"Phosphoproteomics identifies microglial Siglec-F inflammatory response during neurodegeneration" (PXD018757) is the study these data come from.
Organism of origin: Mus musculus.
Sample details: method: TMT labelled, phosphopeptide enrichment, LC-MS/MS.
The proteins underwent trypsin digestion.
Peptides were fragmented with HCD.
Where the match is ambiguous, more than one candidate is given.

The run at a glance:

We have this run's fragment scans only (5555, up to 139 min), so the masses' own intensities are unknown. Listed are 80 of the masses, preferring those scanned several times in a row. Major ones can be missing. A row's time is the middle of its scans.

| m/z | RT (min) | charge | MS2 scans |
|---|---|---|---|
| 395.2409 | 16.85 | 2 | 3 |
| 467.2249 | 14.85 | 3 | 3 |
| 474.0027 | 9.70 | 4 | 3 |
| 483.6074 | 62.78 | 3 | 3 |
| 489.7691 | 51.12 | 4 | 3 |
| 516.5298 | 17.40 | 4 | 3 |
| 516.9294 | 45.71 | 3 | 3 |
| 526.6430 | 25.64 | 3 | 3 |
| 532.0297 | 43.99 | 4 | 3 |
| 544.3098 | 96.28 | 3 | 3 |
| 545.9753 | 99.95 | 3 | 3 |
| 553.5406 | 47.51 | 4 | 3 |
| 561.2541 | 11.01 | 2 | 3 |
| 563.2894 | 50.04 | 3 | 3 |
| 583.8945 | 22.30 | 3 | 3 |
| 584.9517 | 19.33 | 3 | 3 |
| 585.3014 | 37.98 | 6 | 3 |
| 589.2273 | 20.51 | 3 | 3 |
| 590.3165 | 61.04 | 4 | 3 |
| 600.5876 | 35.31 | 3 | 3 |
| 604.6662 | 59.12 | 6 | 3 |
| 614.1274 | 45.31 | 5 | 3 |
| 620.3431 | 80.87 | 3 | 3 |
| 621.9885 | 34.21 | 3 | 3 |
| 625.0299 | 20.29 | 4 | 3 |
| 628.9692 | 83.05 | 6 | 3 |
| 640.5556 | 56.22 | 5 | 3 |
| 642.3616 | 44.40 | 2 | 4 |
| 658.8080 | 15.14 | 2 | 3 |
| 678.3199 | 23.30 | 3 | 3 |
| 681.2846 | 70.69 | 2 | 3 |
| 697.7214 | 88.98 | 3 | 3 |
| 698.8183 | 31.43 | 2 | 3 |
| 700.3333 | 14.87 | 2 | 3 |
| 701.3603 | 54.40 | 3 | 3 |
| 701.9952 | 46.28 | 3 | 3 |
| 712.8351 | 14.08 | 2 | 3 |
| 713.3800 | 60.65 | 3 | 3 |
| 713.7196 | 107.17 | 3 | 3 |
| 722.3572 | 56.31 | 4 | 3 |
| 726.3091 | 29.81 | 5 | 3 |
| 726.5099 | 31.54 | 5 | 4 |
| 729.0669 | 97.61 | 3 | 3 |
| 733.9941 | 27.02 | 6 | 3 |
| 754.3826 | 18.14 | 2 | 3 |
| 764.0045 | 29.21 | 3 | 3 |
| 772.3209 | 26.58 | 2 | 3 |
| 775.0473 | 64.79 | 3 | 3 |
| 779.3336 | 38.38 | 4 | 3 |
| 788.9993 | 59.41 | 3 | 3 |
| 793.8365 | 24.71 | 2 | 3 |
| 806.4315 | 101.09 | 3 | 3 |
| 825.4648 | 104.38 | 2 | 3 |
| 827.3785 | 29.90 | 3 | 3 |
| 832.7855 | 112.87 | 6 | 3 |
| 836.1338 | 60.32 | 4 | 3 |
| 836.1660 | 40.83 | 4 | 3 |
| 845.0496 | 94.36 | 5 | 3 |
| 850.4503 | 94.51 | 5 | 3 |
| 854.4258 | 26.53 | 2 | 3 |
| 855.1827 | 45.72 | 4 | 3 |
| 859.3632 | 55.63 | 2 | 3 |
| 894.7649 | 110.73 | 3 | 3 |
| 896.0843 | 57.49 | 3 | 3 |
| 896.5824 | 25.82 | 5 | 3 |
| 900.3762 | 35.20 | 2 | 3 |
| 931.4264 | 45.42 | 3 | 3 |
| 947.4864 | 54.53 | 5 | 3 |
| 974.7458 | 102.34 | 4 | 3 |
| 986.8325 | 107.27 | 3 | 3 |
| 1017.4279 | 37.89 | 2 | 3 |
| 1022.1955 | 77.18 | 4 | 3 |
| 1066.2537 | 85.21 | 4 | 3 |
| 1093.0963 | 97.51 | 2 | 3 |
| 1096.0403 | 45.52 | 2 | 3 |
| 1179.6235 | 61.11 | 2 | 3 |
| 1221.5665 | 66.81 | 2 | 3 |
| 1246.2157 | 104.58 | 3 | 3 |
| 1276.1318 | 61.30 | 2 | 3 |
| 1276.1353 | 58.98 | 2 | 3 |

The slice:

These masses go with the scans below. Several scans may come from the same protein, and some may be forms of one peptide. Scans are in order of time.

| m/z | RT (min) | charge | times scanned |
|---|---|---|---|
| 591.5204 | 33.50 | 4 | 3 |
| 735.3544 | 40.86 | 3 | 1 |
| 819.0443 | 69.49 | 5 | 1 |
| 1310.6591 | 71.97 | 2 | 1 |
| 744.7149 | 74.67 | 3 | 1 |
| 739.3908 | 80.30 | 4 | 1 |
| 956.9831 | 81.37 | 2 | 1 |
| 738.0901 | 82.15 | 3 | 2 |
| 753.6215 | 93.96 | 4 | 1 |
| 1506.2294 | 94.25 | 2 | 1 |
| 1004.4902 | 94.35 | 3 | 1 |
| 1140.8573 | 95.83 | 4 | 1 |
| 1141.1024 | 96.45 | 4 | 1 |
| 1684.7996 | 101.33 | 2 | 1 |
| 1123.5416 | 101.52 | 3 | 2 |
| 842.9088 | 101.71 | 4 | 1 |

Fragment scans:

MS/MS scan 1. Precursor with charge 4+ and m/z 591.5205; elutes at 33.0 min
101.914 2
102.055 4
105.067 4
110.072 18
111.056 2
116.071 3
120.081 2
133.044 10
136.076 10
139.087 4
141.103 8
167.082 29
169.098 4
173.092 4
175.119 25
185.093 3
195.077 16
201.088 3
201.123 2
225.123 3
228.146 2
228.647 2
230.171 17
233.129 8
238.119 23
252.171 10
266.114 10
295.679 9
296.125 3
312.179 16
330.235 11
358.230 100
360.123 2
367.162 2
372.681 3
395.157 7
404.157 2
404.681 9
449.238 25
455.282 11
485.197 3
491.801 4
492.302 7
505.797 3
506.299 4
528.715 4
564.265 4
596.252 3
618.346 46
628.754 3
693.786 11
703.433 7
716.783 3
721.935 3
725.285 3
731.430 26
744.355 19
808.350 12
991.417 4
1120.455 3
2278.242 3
Hits:
1) (tmt)-QPYLLS(ph)PAESC(cam)PM(ox)DHHR [strong]
2) (tmt)-QPYLLSPAES(ph)C(cam)PM(ox)DHHR [very weak]
The fragments leave the site open.
Protein: Disks large-associated protein 2 (Dlgap2, Q8BJ42)
Interpreted peaks (first sequence): 358.230 is b1, 618.346 is b3, 731.430 is b4, 175.119 is y1, 449.238 is y3, 744.355 is y6-CH4SO, 110.072 is imm. H, 230.171 is cleaved tag, 312.179 is y2, 808.350 is y6, 455.282 is b2, 330.235 is a1, 136.076 is imm. Y, 133.044 is imm. C(cam), 404.681 is y6^2, 141.103 is internal PA-CO, 703.433 is a4, 102.055 is imm. E, 564.265 is y4, 991.417 is y8-CH4SO, 169.098 is internal PA, 173.092 is internal AE-CO, 201.088 is internal AE, 225.123 is y3^2, 372.681 is y6-CH4SO^2, 1120.455 is y9-CH4SO, 360.123 is internal PM(ox)D

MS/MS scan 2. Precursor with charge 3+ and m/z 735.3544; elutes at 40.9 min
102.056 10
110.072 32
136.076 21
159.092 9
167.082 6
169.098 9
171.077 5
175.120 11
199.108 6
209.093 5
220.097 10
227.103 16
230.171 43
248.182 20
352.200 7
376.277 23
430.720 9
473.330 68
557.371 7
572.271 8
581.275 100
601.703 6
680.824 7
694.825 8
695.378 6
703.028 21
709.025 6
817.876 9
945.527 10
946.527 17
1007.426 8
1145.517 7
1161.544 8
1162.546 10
Hits:
1) (tmt)-SREEEWDPEYT(ph)PK(tmt) [strong]
Protein: Thyroid hormone receptor-associated protein 3 (Thrap3, Q569Z6)
Interpreted peaks: 581.275 is b7^2, 473.330 is y2, 230.171 is cleaved tag, 376.277 is y1, 136.076 is imm. Y, 227.103 is internal PE, 1162.546 is b7 M+1, 945.527 is y6-H3PO4, 102.056 is imm. E, 430.720 is b5^2, 159.092 is imm. W, 572.271 is b7-H2O^2, 1161.544 is b7, 199.108 is internal PE-CO, 209.093 is internal PE-H2O

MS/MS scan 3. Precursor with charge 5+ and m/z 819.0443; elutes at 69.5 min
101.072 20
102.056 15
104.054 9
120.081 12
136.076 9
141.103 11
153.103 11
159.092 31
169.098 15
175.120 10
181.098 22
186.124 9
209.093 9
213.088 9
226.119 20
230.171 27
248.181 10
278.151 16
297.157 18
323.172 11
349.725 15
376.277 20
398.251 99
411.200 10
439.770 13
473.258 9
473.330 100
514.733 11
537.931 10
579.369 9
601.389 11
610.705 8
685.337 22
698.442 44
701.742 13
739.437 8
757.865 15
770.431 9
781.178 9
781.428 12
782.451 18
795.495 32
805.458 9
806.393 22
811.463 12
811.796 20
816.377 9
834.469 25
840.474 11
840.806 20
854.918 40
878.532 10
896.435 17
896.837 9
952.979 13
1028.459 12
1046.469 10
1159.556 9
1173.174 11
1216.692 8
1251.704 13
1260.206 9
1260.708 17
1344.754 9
Hits:
1) (tmt)-DK(tmt)VATLAEGK(tmt)EWSLESSPAQNWT(ph)PPQPK(tmt) [strong]
Protein: ADP-ribosylation factor GTPase-activating protein 1 (Arfgap1, Q9EPJ9)
Interpreted peaks: 473.330 is y2, 398.251 is y5^2, 698.442 is y4, 795.495 is y5, 159.092 is imm. W, 230.171 is cleaved tag, 811.796 is b16^3 M+1, 101.072 is imm. Q, 376.277 is y1, 226.119 is internal PQ, 840.806 is b17^3 M+1, 782.451 is b15^3, 297.157 is internal PAQ, 1260.708 is b17^2 M+1, 349.725 is y4^2, 169.098 is internal PA, 102.056 is imm. E, 439.770 is y6-H3PO4^2, 701.742 is b13^3, 811.463 is b16^3, 781.428 is y12-H3PO4^2, 141.103 is internal PA-CO, 323.172 is internal PPQ, 601.389 is y3, 1173.174 is b15^2, 840.474 is b17^3, 878.532 is y6-H3PO4, 411.200 is internal PAQN, 1260.206 is b17^2, 579.369 is b7^2, 610.705 is b11^3, 739.437 is b14^3, 1216.692 is b16^2

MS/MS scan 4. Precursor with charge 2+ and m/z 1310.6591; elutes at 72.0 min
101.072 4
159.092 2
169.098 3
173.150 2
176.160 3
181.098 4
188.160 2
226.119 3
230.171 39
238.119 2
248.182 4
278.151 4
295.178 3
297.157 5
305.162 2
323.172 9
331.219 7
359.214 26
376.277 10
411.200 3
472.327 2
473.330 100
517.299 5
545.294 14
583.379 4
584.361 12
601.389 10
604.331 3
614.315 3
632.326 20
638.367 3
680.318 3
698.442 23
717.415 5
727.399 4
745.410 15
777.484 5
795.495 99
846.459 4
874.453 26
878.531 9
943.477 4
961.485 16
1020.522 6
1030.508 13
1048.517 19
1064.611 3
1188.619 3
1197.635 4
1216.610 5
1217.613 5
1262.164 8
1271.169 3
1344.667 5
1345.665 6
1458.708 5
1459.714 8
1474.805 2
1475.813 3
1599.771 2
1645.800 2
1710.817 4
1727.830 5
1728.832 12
Against scan 3, this peptide measures about 1470.88 Da lighter. Recurring here: that scan's y1, y2, y3, y4 and y5.
Hits:
1) (tmt)-EWSLESSPAQNWT(ph)PPQPK(tmt) [very strong]
Protein: ADP-ribosylation factor GTPase-activating protein 1 (Arfgap1, Q9EPJ9)
Interpreted peaks: 473.330 is y2, 795.495 is y5, 230.171 is cleaved tag, 359.214 is b1, 874.453 is b5, 698.442 is y4, 632.326 is b3, 1048.517 is b7, 961.485 is b6, 745.410 is b4, 545.294 is b2, 1030.508 is b7-H2O, 1728.832 is y13-H2O, 584.361 is y3-NH3, 376.277 is y1, 601.389 is y3, 878.531 is y6-H3PO4, 323.172 is internal PPQ, 1459.714 is b11 M+1, 331.219 is a1, 1345.665 is b10 M+1, 1020.522 is a7, 1727.830 is b13-H3PO4, 1458.708 is b11, 297.157 is internal PAQ, 1217.613 is b9 M+1, 1344.667 is b10, 1216.610 is b9, 517.299 is a2, 717.415 is a4, 943.477 is b6-H2O, 583.379 is y3-H2O, 101.072 is imm. Q, 846.459 is a5, 727.399 is b4-H2O, 411.200 is internal PAQN, 614.315 is b3-H2O, 1475.813 is y11-H3PO4 M+1, 226.119 is internal PQ, 1188.619 is a9, 1064.611 is y7-H3PO4, 169.098 is internal PA, 604.331 is a3, 159.092 is imm. W, 1474.805 is y11-H3PO4

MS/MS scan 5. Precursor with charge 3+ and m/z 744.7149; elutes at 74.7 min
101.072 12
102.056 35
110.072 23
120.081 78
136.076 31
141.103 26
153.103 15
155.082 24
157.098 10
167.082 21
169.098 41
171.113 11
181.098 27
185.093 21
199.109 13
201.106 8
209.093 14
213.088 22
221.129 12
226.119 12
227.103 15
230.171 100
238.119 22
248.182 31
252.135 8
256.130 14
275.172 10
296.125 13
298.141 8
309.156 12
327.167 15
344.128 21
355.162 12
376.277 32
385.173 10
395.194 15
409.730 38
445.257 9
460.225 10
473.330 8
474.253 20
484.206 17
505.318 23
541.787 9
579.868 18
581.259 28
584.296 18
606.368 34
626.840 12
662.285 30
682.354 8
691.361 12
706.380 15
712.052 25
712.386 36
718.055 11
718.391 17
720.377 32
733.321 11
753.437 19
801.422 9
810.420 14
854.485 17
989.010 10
Hits:
1) (tmt)-YRWT(ph)EYGLTFTEK(tmt) [very strong]
Protein: Non-selective voltage-gated ion channel VDAC1 (Vdac1, Q60932)
Interpreted peaks: 230.171 is cleaved tag, 120.081 is imm. F, 409.730 is b4-H3PO4^2, 712.386 is p-H3PO4^3 M+1, 102.056 is imm. E, 606.368 is y3, 376.277 is y1, 136.076 is imm. Y, 712.052 is p-H3PO4^3, 505.318 is y2, 474.253 is b5-H3PO4^2, 753.437 is y4, 584.296 is b7-H3PO4^2, 854.485 is y5, 718.391 is b3-NH3, 691.361 is b9-H3PO4^2, 275.172 is b2^2

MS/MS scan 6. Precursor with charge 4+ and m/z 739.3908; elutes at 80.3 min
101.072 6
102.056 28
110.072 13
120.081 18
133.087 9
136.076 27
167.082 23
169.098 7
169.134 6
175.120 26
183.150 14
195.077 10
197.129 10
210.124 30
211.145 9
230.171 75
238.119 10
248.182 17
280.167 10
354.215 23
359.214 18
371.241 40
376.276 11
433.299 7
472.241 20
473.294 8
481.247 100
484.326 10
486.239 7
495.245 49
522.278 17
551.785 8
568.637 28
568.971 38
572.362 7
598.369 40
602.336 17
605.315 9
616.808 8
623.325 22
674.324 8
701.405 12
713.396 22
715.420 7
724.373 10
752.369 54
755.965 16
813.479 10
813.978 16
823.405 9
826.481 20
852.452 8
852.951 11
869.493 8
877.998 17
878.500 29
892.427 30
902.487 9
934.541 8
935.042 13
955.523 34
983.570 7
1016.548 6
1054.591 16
Hits:
1) (tmt)-EYTEAS(ph)PLEDK(tmt)VVELDNIPVR [very strong]
Protein: Intermembrane lipid transfer protein VPS13A (Vps13a, Q5H8C4)
Interpreted peaks: 230.171 is cleaved tag, 752.369 is b4, 598.369 is y5, 371.241 is y3, 955.523 is y8, 892.427 is b6-H3PO4, 878.500 is y13^2 M+1, 102.056 is imm. E, 136.076 is imm. Y, 175.120 is y1, 354.215 is y3-NH3, 713.396 is y6, 623.325 is b3, 826.481 is y7, 359.214 is b1, 877.998 is y13^2, 522.278 is b2, 602.336 is internal EDK(tmt), 1054.591 is y9, 813.978 is y12^2 M+1, 755.965 is y11^2, 935.042 is y14^2 M+1, 701.405 is internal EDK(tmt)V, 852.951 is b11-H3PO4^2 M+1, 724.373 is a4, 484.326 is y4, 813.479 is y12^2, 605.315 is b3-H2O, 823.405 is b5, 852.452 is b11-H3PO4^2, 869.493 is y13-NH3^2, 934.541 is y14^2, 572.362 is internal DK(tmt)V, 715.420 is internal LEDK(tmt)

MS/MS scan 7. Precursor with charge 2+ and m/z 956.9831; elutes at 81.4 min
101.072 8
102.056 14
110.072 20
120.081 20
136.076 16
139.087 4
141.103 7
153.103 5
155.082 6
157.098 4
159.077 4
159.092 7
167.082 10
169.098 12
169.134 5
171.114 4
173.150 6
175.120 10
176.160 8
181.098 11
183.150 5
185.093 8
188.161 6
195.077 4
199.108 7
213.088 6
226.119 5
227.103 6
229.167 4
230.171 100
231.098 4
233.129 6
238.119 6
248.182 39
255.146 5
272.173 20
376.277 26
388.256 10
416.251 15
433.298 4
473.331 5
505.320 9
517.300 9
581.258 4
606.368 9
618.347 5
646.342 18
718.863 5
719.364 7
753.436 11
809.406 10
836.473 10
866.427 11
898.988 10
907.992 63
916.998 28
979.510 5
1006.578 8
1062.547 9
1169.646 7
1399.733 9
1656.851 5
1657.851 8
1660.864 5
Compared with scan 5, this peptide measures about 319.17 Da lighter. The peaks in common include that scan's y1, y2, y3 and y4.
Hits:
1) (tmt)-WTEYGLT(ph)FTEK(tmt) [very strong]
Protein: Non-selective voltage-gated ion channel VDAC1 (Vdac1, Q60932)
Interpreted peaks: 230.171 is cleaved tag, 907.992 is p-H3PO4^2, 376.277 is y1, 120.081 is imm. F, 646.342 is b3, 136.076 is imm. Y, 416.251 is b1, 102.056 is imm. E, 753.436 is y4, 866.427 is b5, 836.473 is y5-H3PO4, 809.406 is b4, 388.256 is a1, 1062.547 is b7-H3PO4, 1399.733 is y10-H3PO4, 606.368 is y3, 505.320 is y2, 517.300 is b2, 1006.578 is y7-H3PO4, 1169.646 is y8-H3PO4, 159.092 is imm. W, 618.347 is a3, 979.510 is b6

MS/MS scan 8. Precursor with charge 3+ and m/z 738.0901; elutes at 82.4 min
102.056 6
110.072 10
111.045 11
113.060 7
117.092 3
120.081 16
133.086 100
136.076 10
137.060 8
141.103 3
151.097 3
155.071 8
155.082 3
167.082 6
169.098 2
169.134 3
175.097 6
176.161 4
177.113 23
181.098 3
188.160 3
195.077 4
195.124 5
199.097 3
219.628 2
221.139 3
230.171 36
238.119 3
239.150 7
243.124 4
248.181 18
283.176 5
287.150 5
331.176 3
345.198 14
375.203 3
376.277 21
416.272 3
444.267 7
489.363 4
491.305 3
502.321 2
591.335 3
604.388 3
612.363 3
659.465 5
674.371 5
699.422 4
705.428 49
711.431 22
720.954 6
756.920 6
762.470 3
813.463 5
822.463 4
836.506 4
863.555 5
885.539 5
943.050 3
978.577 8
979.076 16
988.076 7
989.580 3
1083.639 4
Hits:
1) (tmt)-DVFT(ph)K(tmt)GYGFGLIK(tmt) [very strong]
Protein: Non-selective voltage-gated ion channel VDAC1 (Vdac1, Q60932)
Interpreted peaks: 705.428 is p-H3PO4^3, 230.171 is cleaved tag, 376.277 is y1, 120.081 is imm. F, 345.198 is b1, 136.076 is imm. Y, 444.267 is b2, 720.954 is y9^2, 756.920 is b10-H3PO4^2, 674.371 is b4-H3PO4, 813.463 is b11-H3PO4^2, 885.539 is y12-H3PO4^2, 863.555 is y6, 659.465 is y4, 489.363 is y2, 1083.639 is y8, 416.272 is a2, 762.470 is y10-H3PO4^2, 375.203 is internal GFGL, 591.335 is b3

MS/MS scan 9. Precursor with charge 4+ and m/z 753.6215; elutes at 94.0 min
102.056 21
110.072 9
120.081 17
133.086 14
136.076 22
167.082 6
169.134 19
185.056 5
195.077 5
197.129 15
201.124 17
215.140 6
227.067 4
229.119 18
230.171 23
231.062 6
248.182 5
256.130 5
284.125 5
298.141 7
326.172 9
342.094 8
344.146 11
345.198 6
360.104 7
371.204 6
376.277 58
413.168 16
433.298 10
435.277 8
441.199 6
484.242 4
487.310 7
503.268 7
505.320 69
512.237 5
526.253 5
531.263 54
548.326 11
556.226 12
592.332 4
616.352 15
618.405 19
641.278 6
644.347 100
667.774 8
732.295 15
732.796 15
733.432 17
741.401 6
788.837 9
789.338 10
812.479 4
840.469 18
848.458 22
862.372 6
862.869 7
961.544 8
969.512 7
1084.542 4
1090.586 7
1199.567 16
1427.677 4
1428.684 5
Hits:
1) (tmt)-DGELPVEDDIDLS(ph)DVELDDLEK(tmt) [very strong]
Protein: Protein disulfide-isomerase A6 (Pdia6, Q922R8)
Interpreted peaks: 644.347 is b4, 505.320 is y2, 376.277 is y1, 531.263 is b3, 230.171 is cleaved tag, 848.458 is y5, 102.056 is imm. E, 169.134 is internal PV-CO, 618.405 is y3, 229.119 is internal VE, 840.469 is b6, 201.124 is internal VE-CO, 733.432 is y4, 1199.567 is b9, 197.129 is internal PV, 616.352 is a4, 556.226 is internal PVEDD, 344.146 is internal VED, 326.172 is internal PVE, 961.544 is y6, 342.094 is internal EDD-H2O, 487.310 is y2-H2O, 1090.586 is y7, 503.268 is a3, 360.104 is internal EDD, 969.512 is b7, 441.199 is internal PVED, 231.062 is internal DD, 345.198 is b1, 741.401 is b5, 1428.684 is b11 M+1, 1427.677 is b11, 1084.542 is b8, 812.479 is a6

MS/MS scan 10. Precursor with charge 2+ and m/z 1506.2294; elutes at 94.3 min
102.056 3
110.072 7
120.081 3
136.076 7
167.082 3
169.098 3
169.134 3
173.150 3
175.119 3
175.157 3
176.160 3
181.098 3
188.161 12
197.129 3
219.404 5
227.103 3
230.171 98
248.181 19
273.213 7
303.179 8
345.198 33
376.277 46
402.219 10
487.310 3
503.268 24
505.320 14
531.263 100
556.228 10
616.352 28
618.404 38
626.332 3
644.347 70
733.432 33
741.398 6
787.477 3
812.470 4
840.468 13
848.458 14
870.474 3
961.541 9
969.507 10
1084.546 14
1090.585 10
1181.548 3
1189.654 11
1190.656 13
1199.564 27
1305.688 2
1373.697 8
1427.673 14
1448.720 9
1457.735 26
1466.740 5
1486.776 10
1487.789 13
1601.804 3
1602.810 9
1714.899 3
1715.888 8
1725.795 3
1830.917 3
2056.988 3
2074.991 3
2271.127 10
Same neutral mass as scan 9, in a different charge state and at about the same time. Recurring here: scan 9's b11, y1, y2, y3, y4, y5, y6 and y7.
Hits:
1) (tmt)-DGELPVEDDIDLS(ph)DVELDDLEK(tmt) [very strong]
Protein: Protein disulfide-isomerase A6 (Pdia6, Q922R8)
Interpreted peaks: 531.263 is b3, 230.171 is cleaved tag, 644.347 is b4, 376.277 is y1, 618.404 is y3, 733.432 is y4, 345.198 is b1, 616.352 is a4, 1199.564 is b9, 503.268 is a3, 505.320 is y2, 848.458 is y5, 1084.546 is b8, 1427.673 is b11, 1487.789 is y11-H3PO4 M+1, 840.468 is b6, 1190.656 is y8 M+1, 1189.654 is y8, 1486.776 is y11-H3PO4, 556.228 is internal PVEDD, 402.219 is b2, 1090.585 is y7, 969.507 is b7, 961.541 is y6, 1373.697 is y10-H3PO4, 741.398 is b5, 812.470 is a6, 487.310 is y2-H2O, 197.129 is internal PV, 1714.899 is y13-H3PO4, 169.134 is internal PV-CO, 1181.548 is b9-H2O, 1601.804 is y12-H3PO4, 102.056 is imm. E, 626.332 is b4-H2O

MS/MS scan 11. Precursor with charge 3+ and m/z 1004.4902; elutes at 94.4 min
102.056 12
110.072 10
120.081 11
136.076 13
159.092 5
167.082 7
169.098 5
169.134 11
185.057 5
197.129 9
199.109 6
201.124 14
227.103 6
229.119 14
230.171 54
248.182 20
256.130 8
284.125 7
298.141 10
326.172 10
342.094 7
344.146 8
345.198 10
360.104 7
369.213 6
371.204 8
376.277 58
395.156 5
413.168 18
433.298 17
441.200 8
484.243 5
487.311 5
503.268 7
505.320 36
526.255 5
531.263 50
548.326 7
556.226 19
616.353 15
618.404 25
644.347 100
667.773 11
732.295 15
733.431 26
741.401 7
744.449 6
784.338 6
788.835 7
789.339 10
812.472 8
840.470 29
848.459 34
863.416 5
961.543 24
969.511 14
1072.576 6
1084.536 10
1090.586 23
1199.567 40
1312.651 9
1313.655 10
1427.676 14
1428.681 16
The same neutral mass as scan 10, in a different charge state and at about the same time. The peaks in common include scan 10's b11, y1, y2, y3, y4, y5, y6 and y7.
Hits:
1) (tmt)-DGELPVEDDIDLS(ph)DVELDDLEK(tmt) [very strong]
Protein: Protein disulfide-isomerase A6 (Pdia6, Q922R8)
Interpreted peaks: 644.347 is b4, 376.277 is y1, 230.171 is cleaved tag, 531.263 is b3, 1199.567 is b9, 505.320 is y2, 848.459 is y5, 840.470 is b6, 733.431 is y4, 618.404 is y3, 961.543 is y6, 1090.586 is y7, 556.226 is internal PVEDD, 1428.681 is b11 M+1, 616.353 is a4, 201.124 is internal VE-CO, 229.119 is internal VE, 969.511 is b7, 1427.676 is b11, 102.056 is imm. E, 169.134 is internal PV-CO, 345.198 is b1, 326.172 is internal PVE, 1084.536 is b8, 1313.655 is b10 M+1, 1312.651 is b10, 197.129 is internal PV, 441.200 is internal PVED, 344.146 is internal VED, 812.472 is a6, 503.268 is a3, 360.104 is internal EDD, 741.401 is b5, 342.094 is internal EDD-H2O, 1072.576 is y7-H2O, 487.311 is y2-H2O

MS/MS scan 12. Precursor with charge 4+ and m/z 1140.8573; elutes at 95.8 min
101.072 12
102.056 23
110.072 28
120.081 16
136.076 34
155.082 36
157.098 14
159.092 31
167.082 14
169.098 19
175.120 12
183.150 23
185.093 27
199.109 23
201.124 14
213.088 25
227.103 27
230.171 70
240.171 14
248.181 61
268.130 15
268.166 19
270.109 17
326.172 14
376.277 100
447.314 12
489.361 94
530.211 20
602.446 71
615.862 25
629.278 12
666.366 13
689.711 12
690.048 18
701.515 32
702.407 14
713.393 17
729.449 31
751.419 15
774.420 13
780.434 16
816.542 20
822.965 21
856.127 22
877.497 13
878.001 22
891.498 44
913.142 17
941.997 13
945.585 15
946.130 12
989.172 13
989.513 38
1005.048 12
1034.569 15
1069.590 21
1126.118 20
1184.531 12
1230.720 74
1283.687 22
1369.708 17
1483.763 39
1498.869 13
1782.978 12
Hits:
1) (tmt)-FLELS(ph)K(tmt)EDELHPELESLDGDLDPGLPSTEDVILK(tmt) [strong]
Protein: ARF GTPase-activating protein GIT1 (Git1, Q68FF6)
Interpreted peaks: 376.277 is y1, 489.361 is y2, 1230.720 is y9, 602.446 is y3, 230.171 is cleaved tag, 891.498 is b11-H3PO4^2, 1483.763 is b8-NH3, 701.515 is y4, 110.072 is imm. H, 615.862 is y9^2, 102.056 is imm. E, 822.965 is b10-H3PO4^2, 530.211 is internal PSTED, 816.542 is y5, 268.166 is internal PGL, 270.109 is internal DPG, 120.081 is imm. F, 945.585 is y6, 326.172 is internal LDP, 629.278 is internal PSTEDV

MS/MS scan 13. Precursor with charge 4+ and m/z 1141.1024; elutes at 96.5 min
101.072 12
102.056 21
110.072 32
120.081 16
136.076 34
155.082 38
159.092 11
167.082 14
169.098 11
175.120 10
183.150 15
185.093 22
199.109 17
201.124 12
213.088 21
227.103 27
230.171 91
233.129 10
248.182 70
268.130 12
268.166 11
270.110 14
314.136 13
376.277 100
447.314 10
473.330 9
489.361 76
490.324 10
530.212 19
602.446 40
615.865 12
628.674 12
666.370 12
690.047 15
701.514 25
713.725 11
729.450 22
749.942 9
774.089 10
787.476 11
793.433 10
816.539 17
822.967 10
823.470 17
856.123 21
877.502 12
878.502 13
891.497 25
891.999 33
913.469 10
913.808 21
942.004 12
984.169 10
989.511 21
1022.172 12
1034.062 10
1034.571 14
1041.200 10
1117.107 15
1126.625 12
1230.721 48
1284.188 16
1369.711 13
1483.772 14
Hits:
1) (tmt)-FLELS(ph)K(tmt)EDELHPELESLDGDLDPGLPSTEDVILK(tmt) with an M+1 precursor [strong]
Protein: ARF GTPase-activating protein GIT1 (Git1, Q68FF6)
Interpreted peaks: 376.277 is y1, 230.171 is cleaved tag, 489.361 is y2, 1230.721 is y9, 602.446 is y3, 891.999 is b11-H3PO4^2 M+1, 110.072 is imm. H, 891.497 is b11-H3PO4^2, 701.514 is y4, 102.056 is imm. E, 530.212 is internal PSTED, 816.539 is y5, 823.470 is b10-H3PO4^2 M+1, 120.081 is imm. F, 270.110 is internal DPG, 615.865 is y9^2, 268.166 is internal PGL, 490.324 is b2, 822.967 is b10-H3PO4^2

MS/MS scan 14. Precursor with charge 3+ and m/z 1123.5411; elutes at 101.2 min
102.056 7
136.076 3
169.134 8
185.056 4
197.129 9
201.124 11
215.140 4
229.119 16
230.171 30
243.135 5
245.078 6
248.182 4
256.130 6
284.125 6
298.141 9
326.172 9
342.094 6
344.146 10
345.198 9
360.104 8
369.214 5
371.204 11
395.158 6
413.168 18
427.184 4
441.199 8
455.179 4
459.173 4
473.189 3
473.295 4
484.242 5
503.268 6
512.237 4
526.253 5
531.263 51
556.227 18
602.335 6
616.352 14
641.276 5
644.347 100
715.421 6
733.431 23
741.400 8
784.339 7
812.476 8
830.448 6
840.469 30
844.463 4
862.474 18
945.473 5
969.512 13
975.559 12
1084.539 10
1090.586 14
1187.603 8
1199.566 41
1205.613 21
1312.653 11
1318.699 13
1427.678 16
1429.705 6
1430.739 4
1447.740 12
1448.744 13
Relative to scan 9, this peptide measures about 357.14 Da heavier. Shared peaks include scan 9's b3, b4, b5, b6, b7, b8, b9 and b11. Shifted by that mass: that scan's y1 to 733.431 (y4 here), y2 to 862.474 (y5 here), y3 to 975.559 (y6 here), y4 to 1090.586 (y7 here), y5 to 1205.613 (y8 here).
Hits:
1) (tmt)-DGELPVEDDIDLS(ph)DVELDDLEK(tmt)DEL [very strong]
Protein: Protein disulfide-isomerase A6 (Pdia6, Q922R8)
Interpreted peaks: 644.347 is b4, 531.263 is b3, 1199.566 is b9, 230.171 is cleaved tag, 840.469 is b6, 733.431 is y4, 1205.613 is y8, 862.474 is y5, 556.227 is internal PVEDD, 1427.678 is b11, 229.119 is internal VE, 616.352 is a4, 1090.586 is y7, 969.512 is b7, 1448.744 is y10 M+1, 1318.699 is y9, 975.559 is y6, 1447.740 is y10, 201.124 is internal VE-CO, 1312.653 is b10, 1084.539 is b8, 344.146 is internal VED, 197.129 is internal PV, 326.172 is internal PVE, 345.198 is b1, 741.400 is b5, 1187.603 is y8-H2O, 360.104 is internal EDD, 441.199 is internal PVED, 812.476 is a6, 169.134 is internal PV-CO, 102.056 is imm. E, 342.094 is internal EDD-H2O, 503.268 is a3, 245.078 is internal ED, 602.335 is internal EK(tmt)D, 715.421 is y4-H2O, 243.135 is y2-H2O, 844.463 is y5-H2O, 473.295 is internal K(tmt)D, 459.173 is internal VEDD, 473.189 is internal EDDI

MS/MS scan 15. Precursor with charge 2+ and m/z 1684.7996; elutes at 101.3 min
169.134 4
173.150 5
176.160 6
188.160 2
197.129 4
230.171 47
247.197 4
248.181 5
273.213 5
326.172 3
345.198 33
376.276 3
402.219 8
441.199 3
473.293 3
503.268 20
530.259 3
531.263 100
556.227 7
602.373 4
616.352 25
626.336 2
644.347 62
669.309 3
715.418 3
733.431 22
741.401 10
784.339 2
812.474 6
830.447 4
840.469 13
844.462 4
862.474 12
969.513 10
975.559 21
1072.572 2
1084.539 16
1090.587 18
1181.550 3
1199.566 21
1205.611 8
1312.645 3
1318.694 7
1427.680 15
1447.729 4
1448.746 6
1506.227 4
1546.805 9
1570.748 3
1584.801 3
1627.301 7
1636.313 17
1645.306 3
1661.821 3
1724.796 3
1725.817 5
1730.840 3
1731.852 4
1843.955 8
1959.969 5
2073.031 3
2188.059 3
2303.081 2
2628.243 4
Same neutral mass as scan 14, in a different charge state and at about the same time. Shared peaks include scan 14's b11, y4, y5, y6, y7, y8, y9 and y10.
Hits:
1) (tmt)-DGELPVEDDIDLS(ph)DVELDDLEK(tmt)DEL [very strong]
Protein: Protein disulfide-isomerase A6 (Pdia6, Q922R8)
Interpreted peaks: 531.263 is b3, 644.347 is b4, 230.171 is cleaved tag, 345.198 is b1, 616.352 is a4, 733.431 is y4, 1199.566 is b9, 975.559 is y6, 503.268 is a3, 1090.587 is y7, 1084.539 is b8, 1427.680 is b11, 840.469 is b6, 862.474 is y5, 969.513 is b7, 741.401 is b5, 1546.805 is y11, 1843.955 is y14-H3PO4, 402.219 is b2, 1205.611 is y8, 1318.694 is y9, 556.227 is internal PVEDD, 812.474 is a6, 169.134 is internal PV-CO, 844.462 is y5-H2O, 197.129 is internal PV, 1447.729 is y10, 441.199 is internal PVED, 1724.796 is b14-H3PO4, 1312.645 is b10, 326.172 is internal PVE, 669.309 is internal PVEDDI, 715.418 is y4-H2O, 1181.550 is b9-H2O, 473.293 is internal K(tmt)D, 626.336 is b4-H2O, 1072.572 is y7-H2O

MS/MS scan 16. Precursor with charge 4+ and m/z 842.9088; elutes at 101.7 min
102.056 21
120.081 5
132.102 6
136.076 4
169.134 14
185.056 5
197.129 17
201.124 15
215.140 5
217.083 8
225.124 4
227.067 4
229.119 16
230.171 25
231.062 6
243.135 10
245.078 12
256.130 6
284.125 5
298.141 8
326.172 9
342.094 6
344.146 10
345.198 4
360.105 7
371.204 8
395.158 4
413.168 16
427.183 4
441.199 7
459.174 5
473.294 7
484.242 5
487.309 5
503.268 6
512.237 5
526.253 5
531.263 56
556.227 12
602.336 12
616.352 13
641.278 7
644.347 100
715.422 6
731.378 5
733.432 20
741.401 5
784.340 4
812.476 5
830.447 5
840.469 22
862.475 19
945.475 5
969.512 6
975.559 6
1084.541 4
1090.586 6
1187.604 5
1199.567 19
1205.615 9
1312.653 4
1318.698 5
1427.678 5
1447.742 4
The same neutral mass as scan 14, in a different charge state and at about the same time. Shared peaks include that scan's b11, y4, y5, y6, y7, y8, y9 and y10.
Hits:
1) (tmt)-DGELPVEDDIDLS(ph)DVELDDLEK(tmt)DEL [very strong]
Protein: Protein disulfide-isomerase A6 (Pdia6, Q922R8)
Interpreted peaks: 644.347 is b4, 531.263 is b3, 230.171 is cleaved tag, 840.469 is b6, 102.056 is imm. E, 733.432 is y4, 1199.567 is b9, 862.475 is y5, 197.129 is internal PV, 229.119 is internal VE, 201.124 is internal VE-CO, 169.134 is internal PV-CO, 616.352 is a4, 556.227 is internal PVEDD, 602.336 is internal EK(tmt)D, 245.078 is internal ED, 243.135 is y2-H2O, 344.146 is internal VED, 1205.615 is y8, 326.172 is internal PVE, 217.083 is internal ED-CO, 441.199 is internal PVED, 360.105 is internal EDD, 473.294 is internal K(tmt)D, 969.512 is b7, 342.094 is internal EDD-H2O, 1090.586 is y7, 975.559 is y6, 503.268 is a3, 132.102 is y1, 715.422 is y4-H2O, 231.062 is internal DD, 1427.678 is b11, 812.476 is a6, 741.401 is b5, 487.309 is internal EK(tmt), 731.378 is internal EK(tmt)DE, 459.174 is internal VEDD, 1318.698 is y9, 1187.604 is y8-H2O, 345.198 is b1, 227.067 is internal ED-H2O, 1084.541 is b8, 1312.653 is b10, 1447.742 is y10

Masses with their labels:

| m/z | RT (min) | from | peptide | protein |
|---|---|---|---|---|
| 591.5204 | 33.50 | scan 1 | (tmt)-QPYLLS(ph)PAESC(cam)PM(ox)DHHR (site uncertain) | Dlgap2 |
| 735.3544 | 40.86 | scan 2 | (tmt)-SREEEWDPEYT(ph)PK(tmt) | Thrap3 |
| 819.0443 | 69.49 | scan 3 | (tmt)-DK(tmt)VATLAEGK(tmt)EWSLESSPAQNWT(ph)PPQPK(tmt) | Arfgap1 |
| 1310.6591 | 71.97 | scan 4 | (tmt)-EWSLESSPAQNWT(ph)PPQPK(tmt) | Arfgap1 |
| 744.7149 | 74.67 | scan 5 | (tmt)-YRWT(ph)EYGLTFTEK(tmt) | Vdac1 |
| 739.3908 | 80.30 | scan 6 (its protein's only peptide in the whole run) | (tmt)-EYTEAS(ph)PLEDK(tmt)VVELDNIPVR | Vps13a (rests on one peptide) |
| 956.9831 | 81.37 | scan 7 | (tmt)-WTEYGLT(ph)FTEK(tmt) | Vdac1 |
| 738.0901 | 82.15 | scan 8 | (tmt)-DVFT(ph)K(tmt)GYGFGLIK(tmt) | Vdac1 |
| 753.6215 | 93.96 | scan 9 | (tmt)-DGELPVEDDIDLS(ph)DVELDDLEK(tmt) | Pdia6 |
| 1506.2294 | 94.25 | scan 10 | (tmt)-DGELPVEDDIDLS(ph)DVELDDLEK(tmt) | Pdia6 |
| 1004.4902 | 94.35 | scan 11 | (tmt)-DGELPVEDDIDLS(ph)DVELDDLEK(tmt) | Pdia6 |
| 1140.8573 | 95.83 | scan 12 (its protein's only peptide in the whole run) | (tmt)-FLELS(ph)K(tmt)EDELHPELESLDGDLDPGLPSTEDVILK(tmt) | Git1 (rests on one peptide) |
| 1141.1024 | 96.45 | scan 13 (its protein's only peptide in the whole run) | (tmt)-FLELS(ph)K(tmt)EDELHPELESLDGDLDPGLPSTEDVILK(tmt) with an M+1 precursor | Git1 (rests on one peptide) |
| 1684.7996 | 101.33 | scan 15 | (tmt)-DGELPVEDDIDLS(ph)DVELDDLEK(tmt)DEL | Pdia6 |
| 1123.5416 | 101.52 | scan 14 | (tmt)-DGELPVEDDIDLS(ph)DVELDDLEK(tmt)DEL | Pdia6 |
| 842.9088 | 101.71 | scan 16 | (tmt)-DGELPVEDDIDLS(ph)DVELDDLEK(tmt)DEL | Pdia6 |

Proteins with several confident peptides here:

- Scans 3 and 4: 2 peptides of ADP-ribosylation factor GTPase-activating protein 1 (Arfgap1, Q9EPJ9). These scans cover residues 113-140 of its 414 residues.
- Scans 5, 7 and 8: 3 peptides of Non-selective voltage-gated ion channel VDAC1 (Vdac1, Q60932). These scans cover residues 29-41 and 75-87 of its 296 residues.
- Scans 9, 10, 11, 14, 15 and 16: 2 peptides of Protein disulfide-isomerase A6 (Pdia6, Q922R8). These scans cover residues 416-440 of its 440 residues.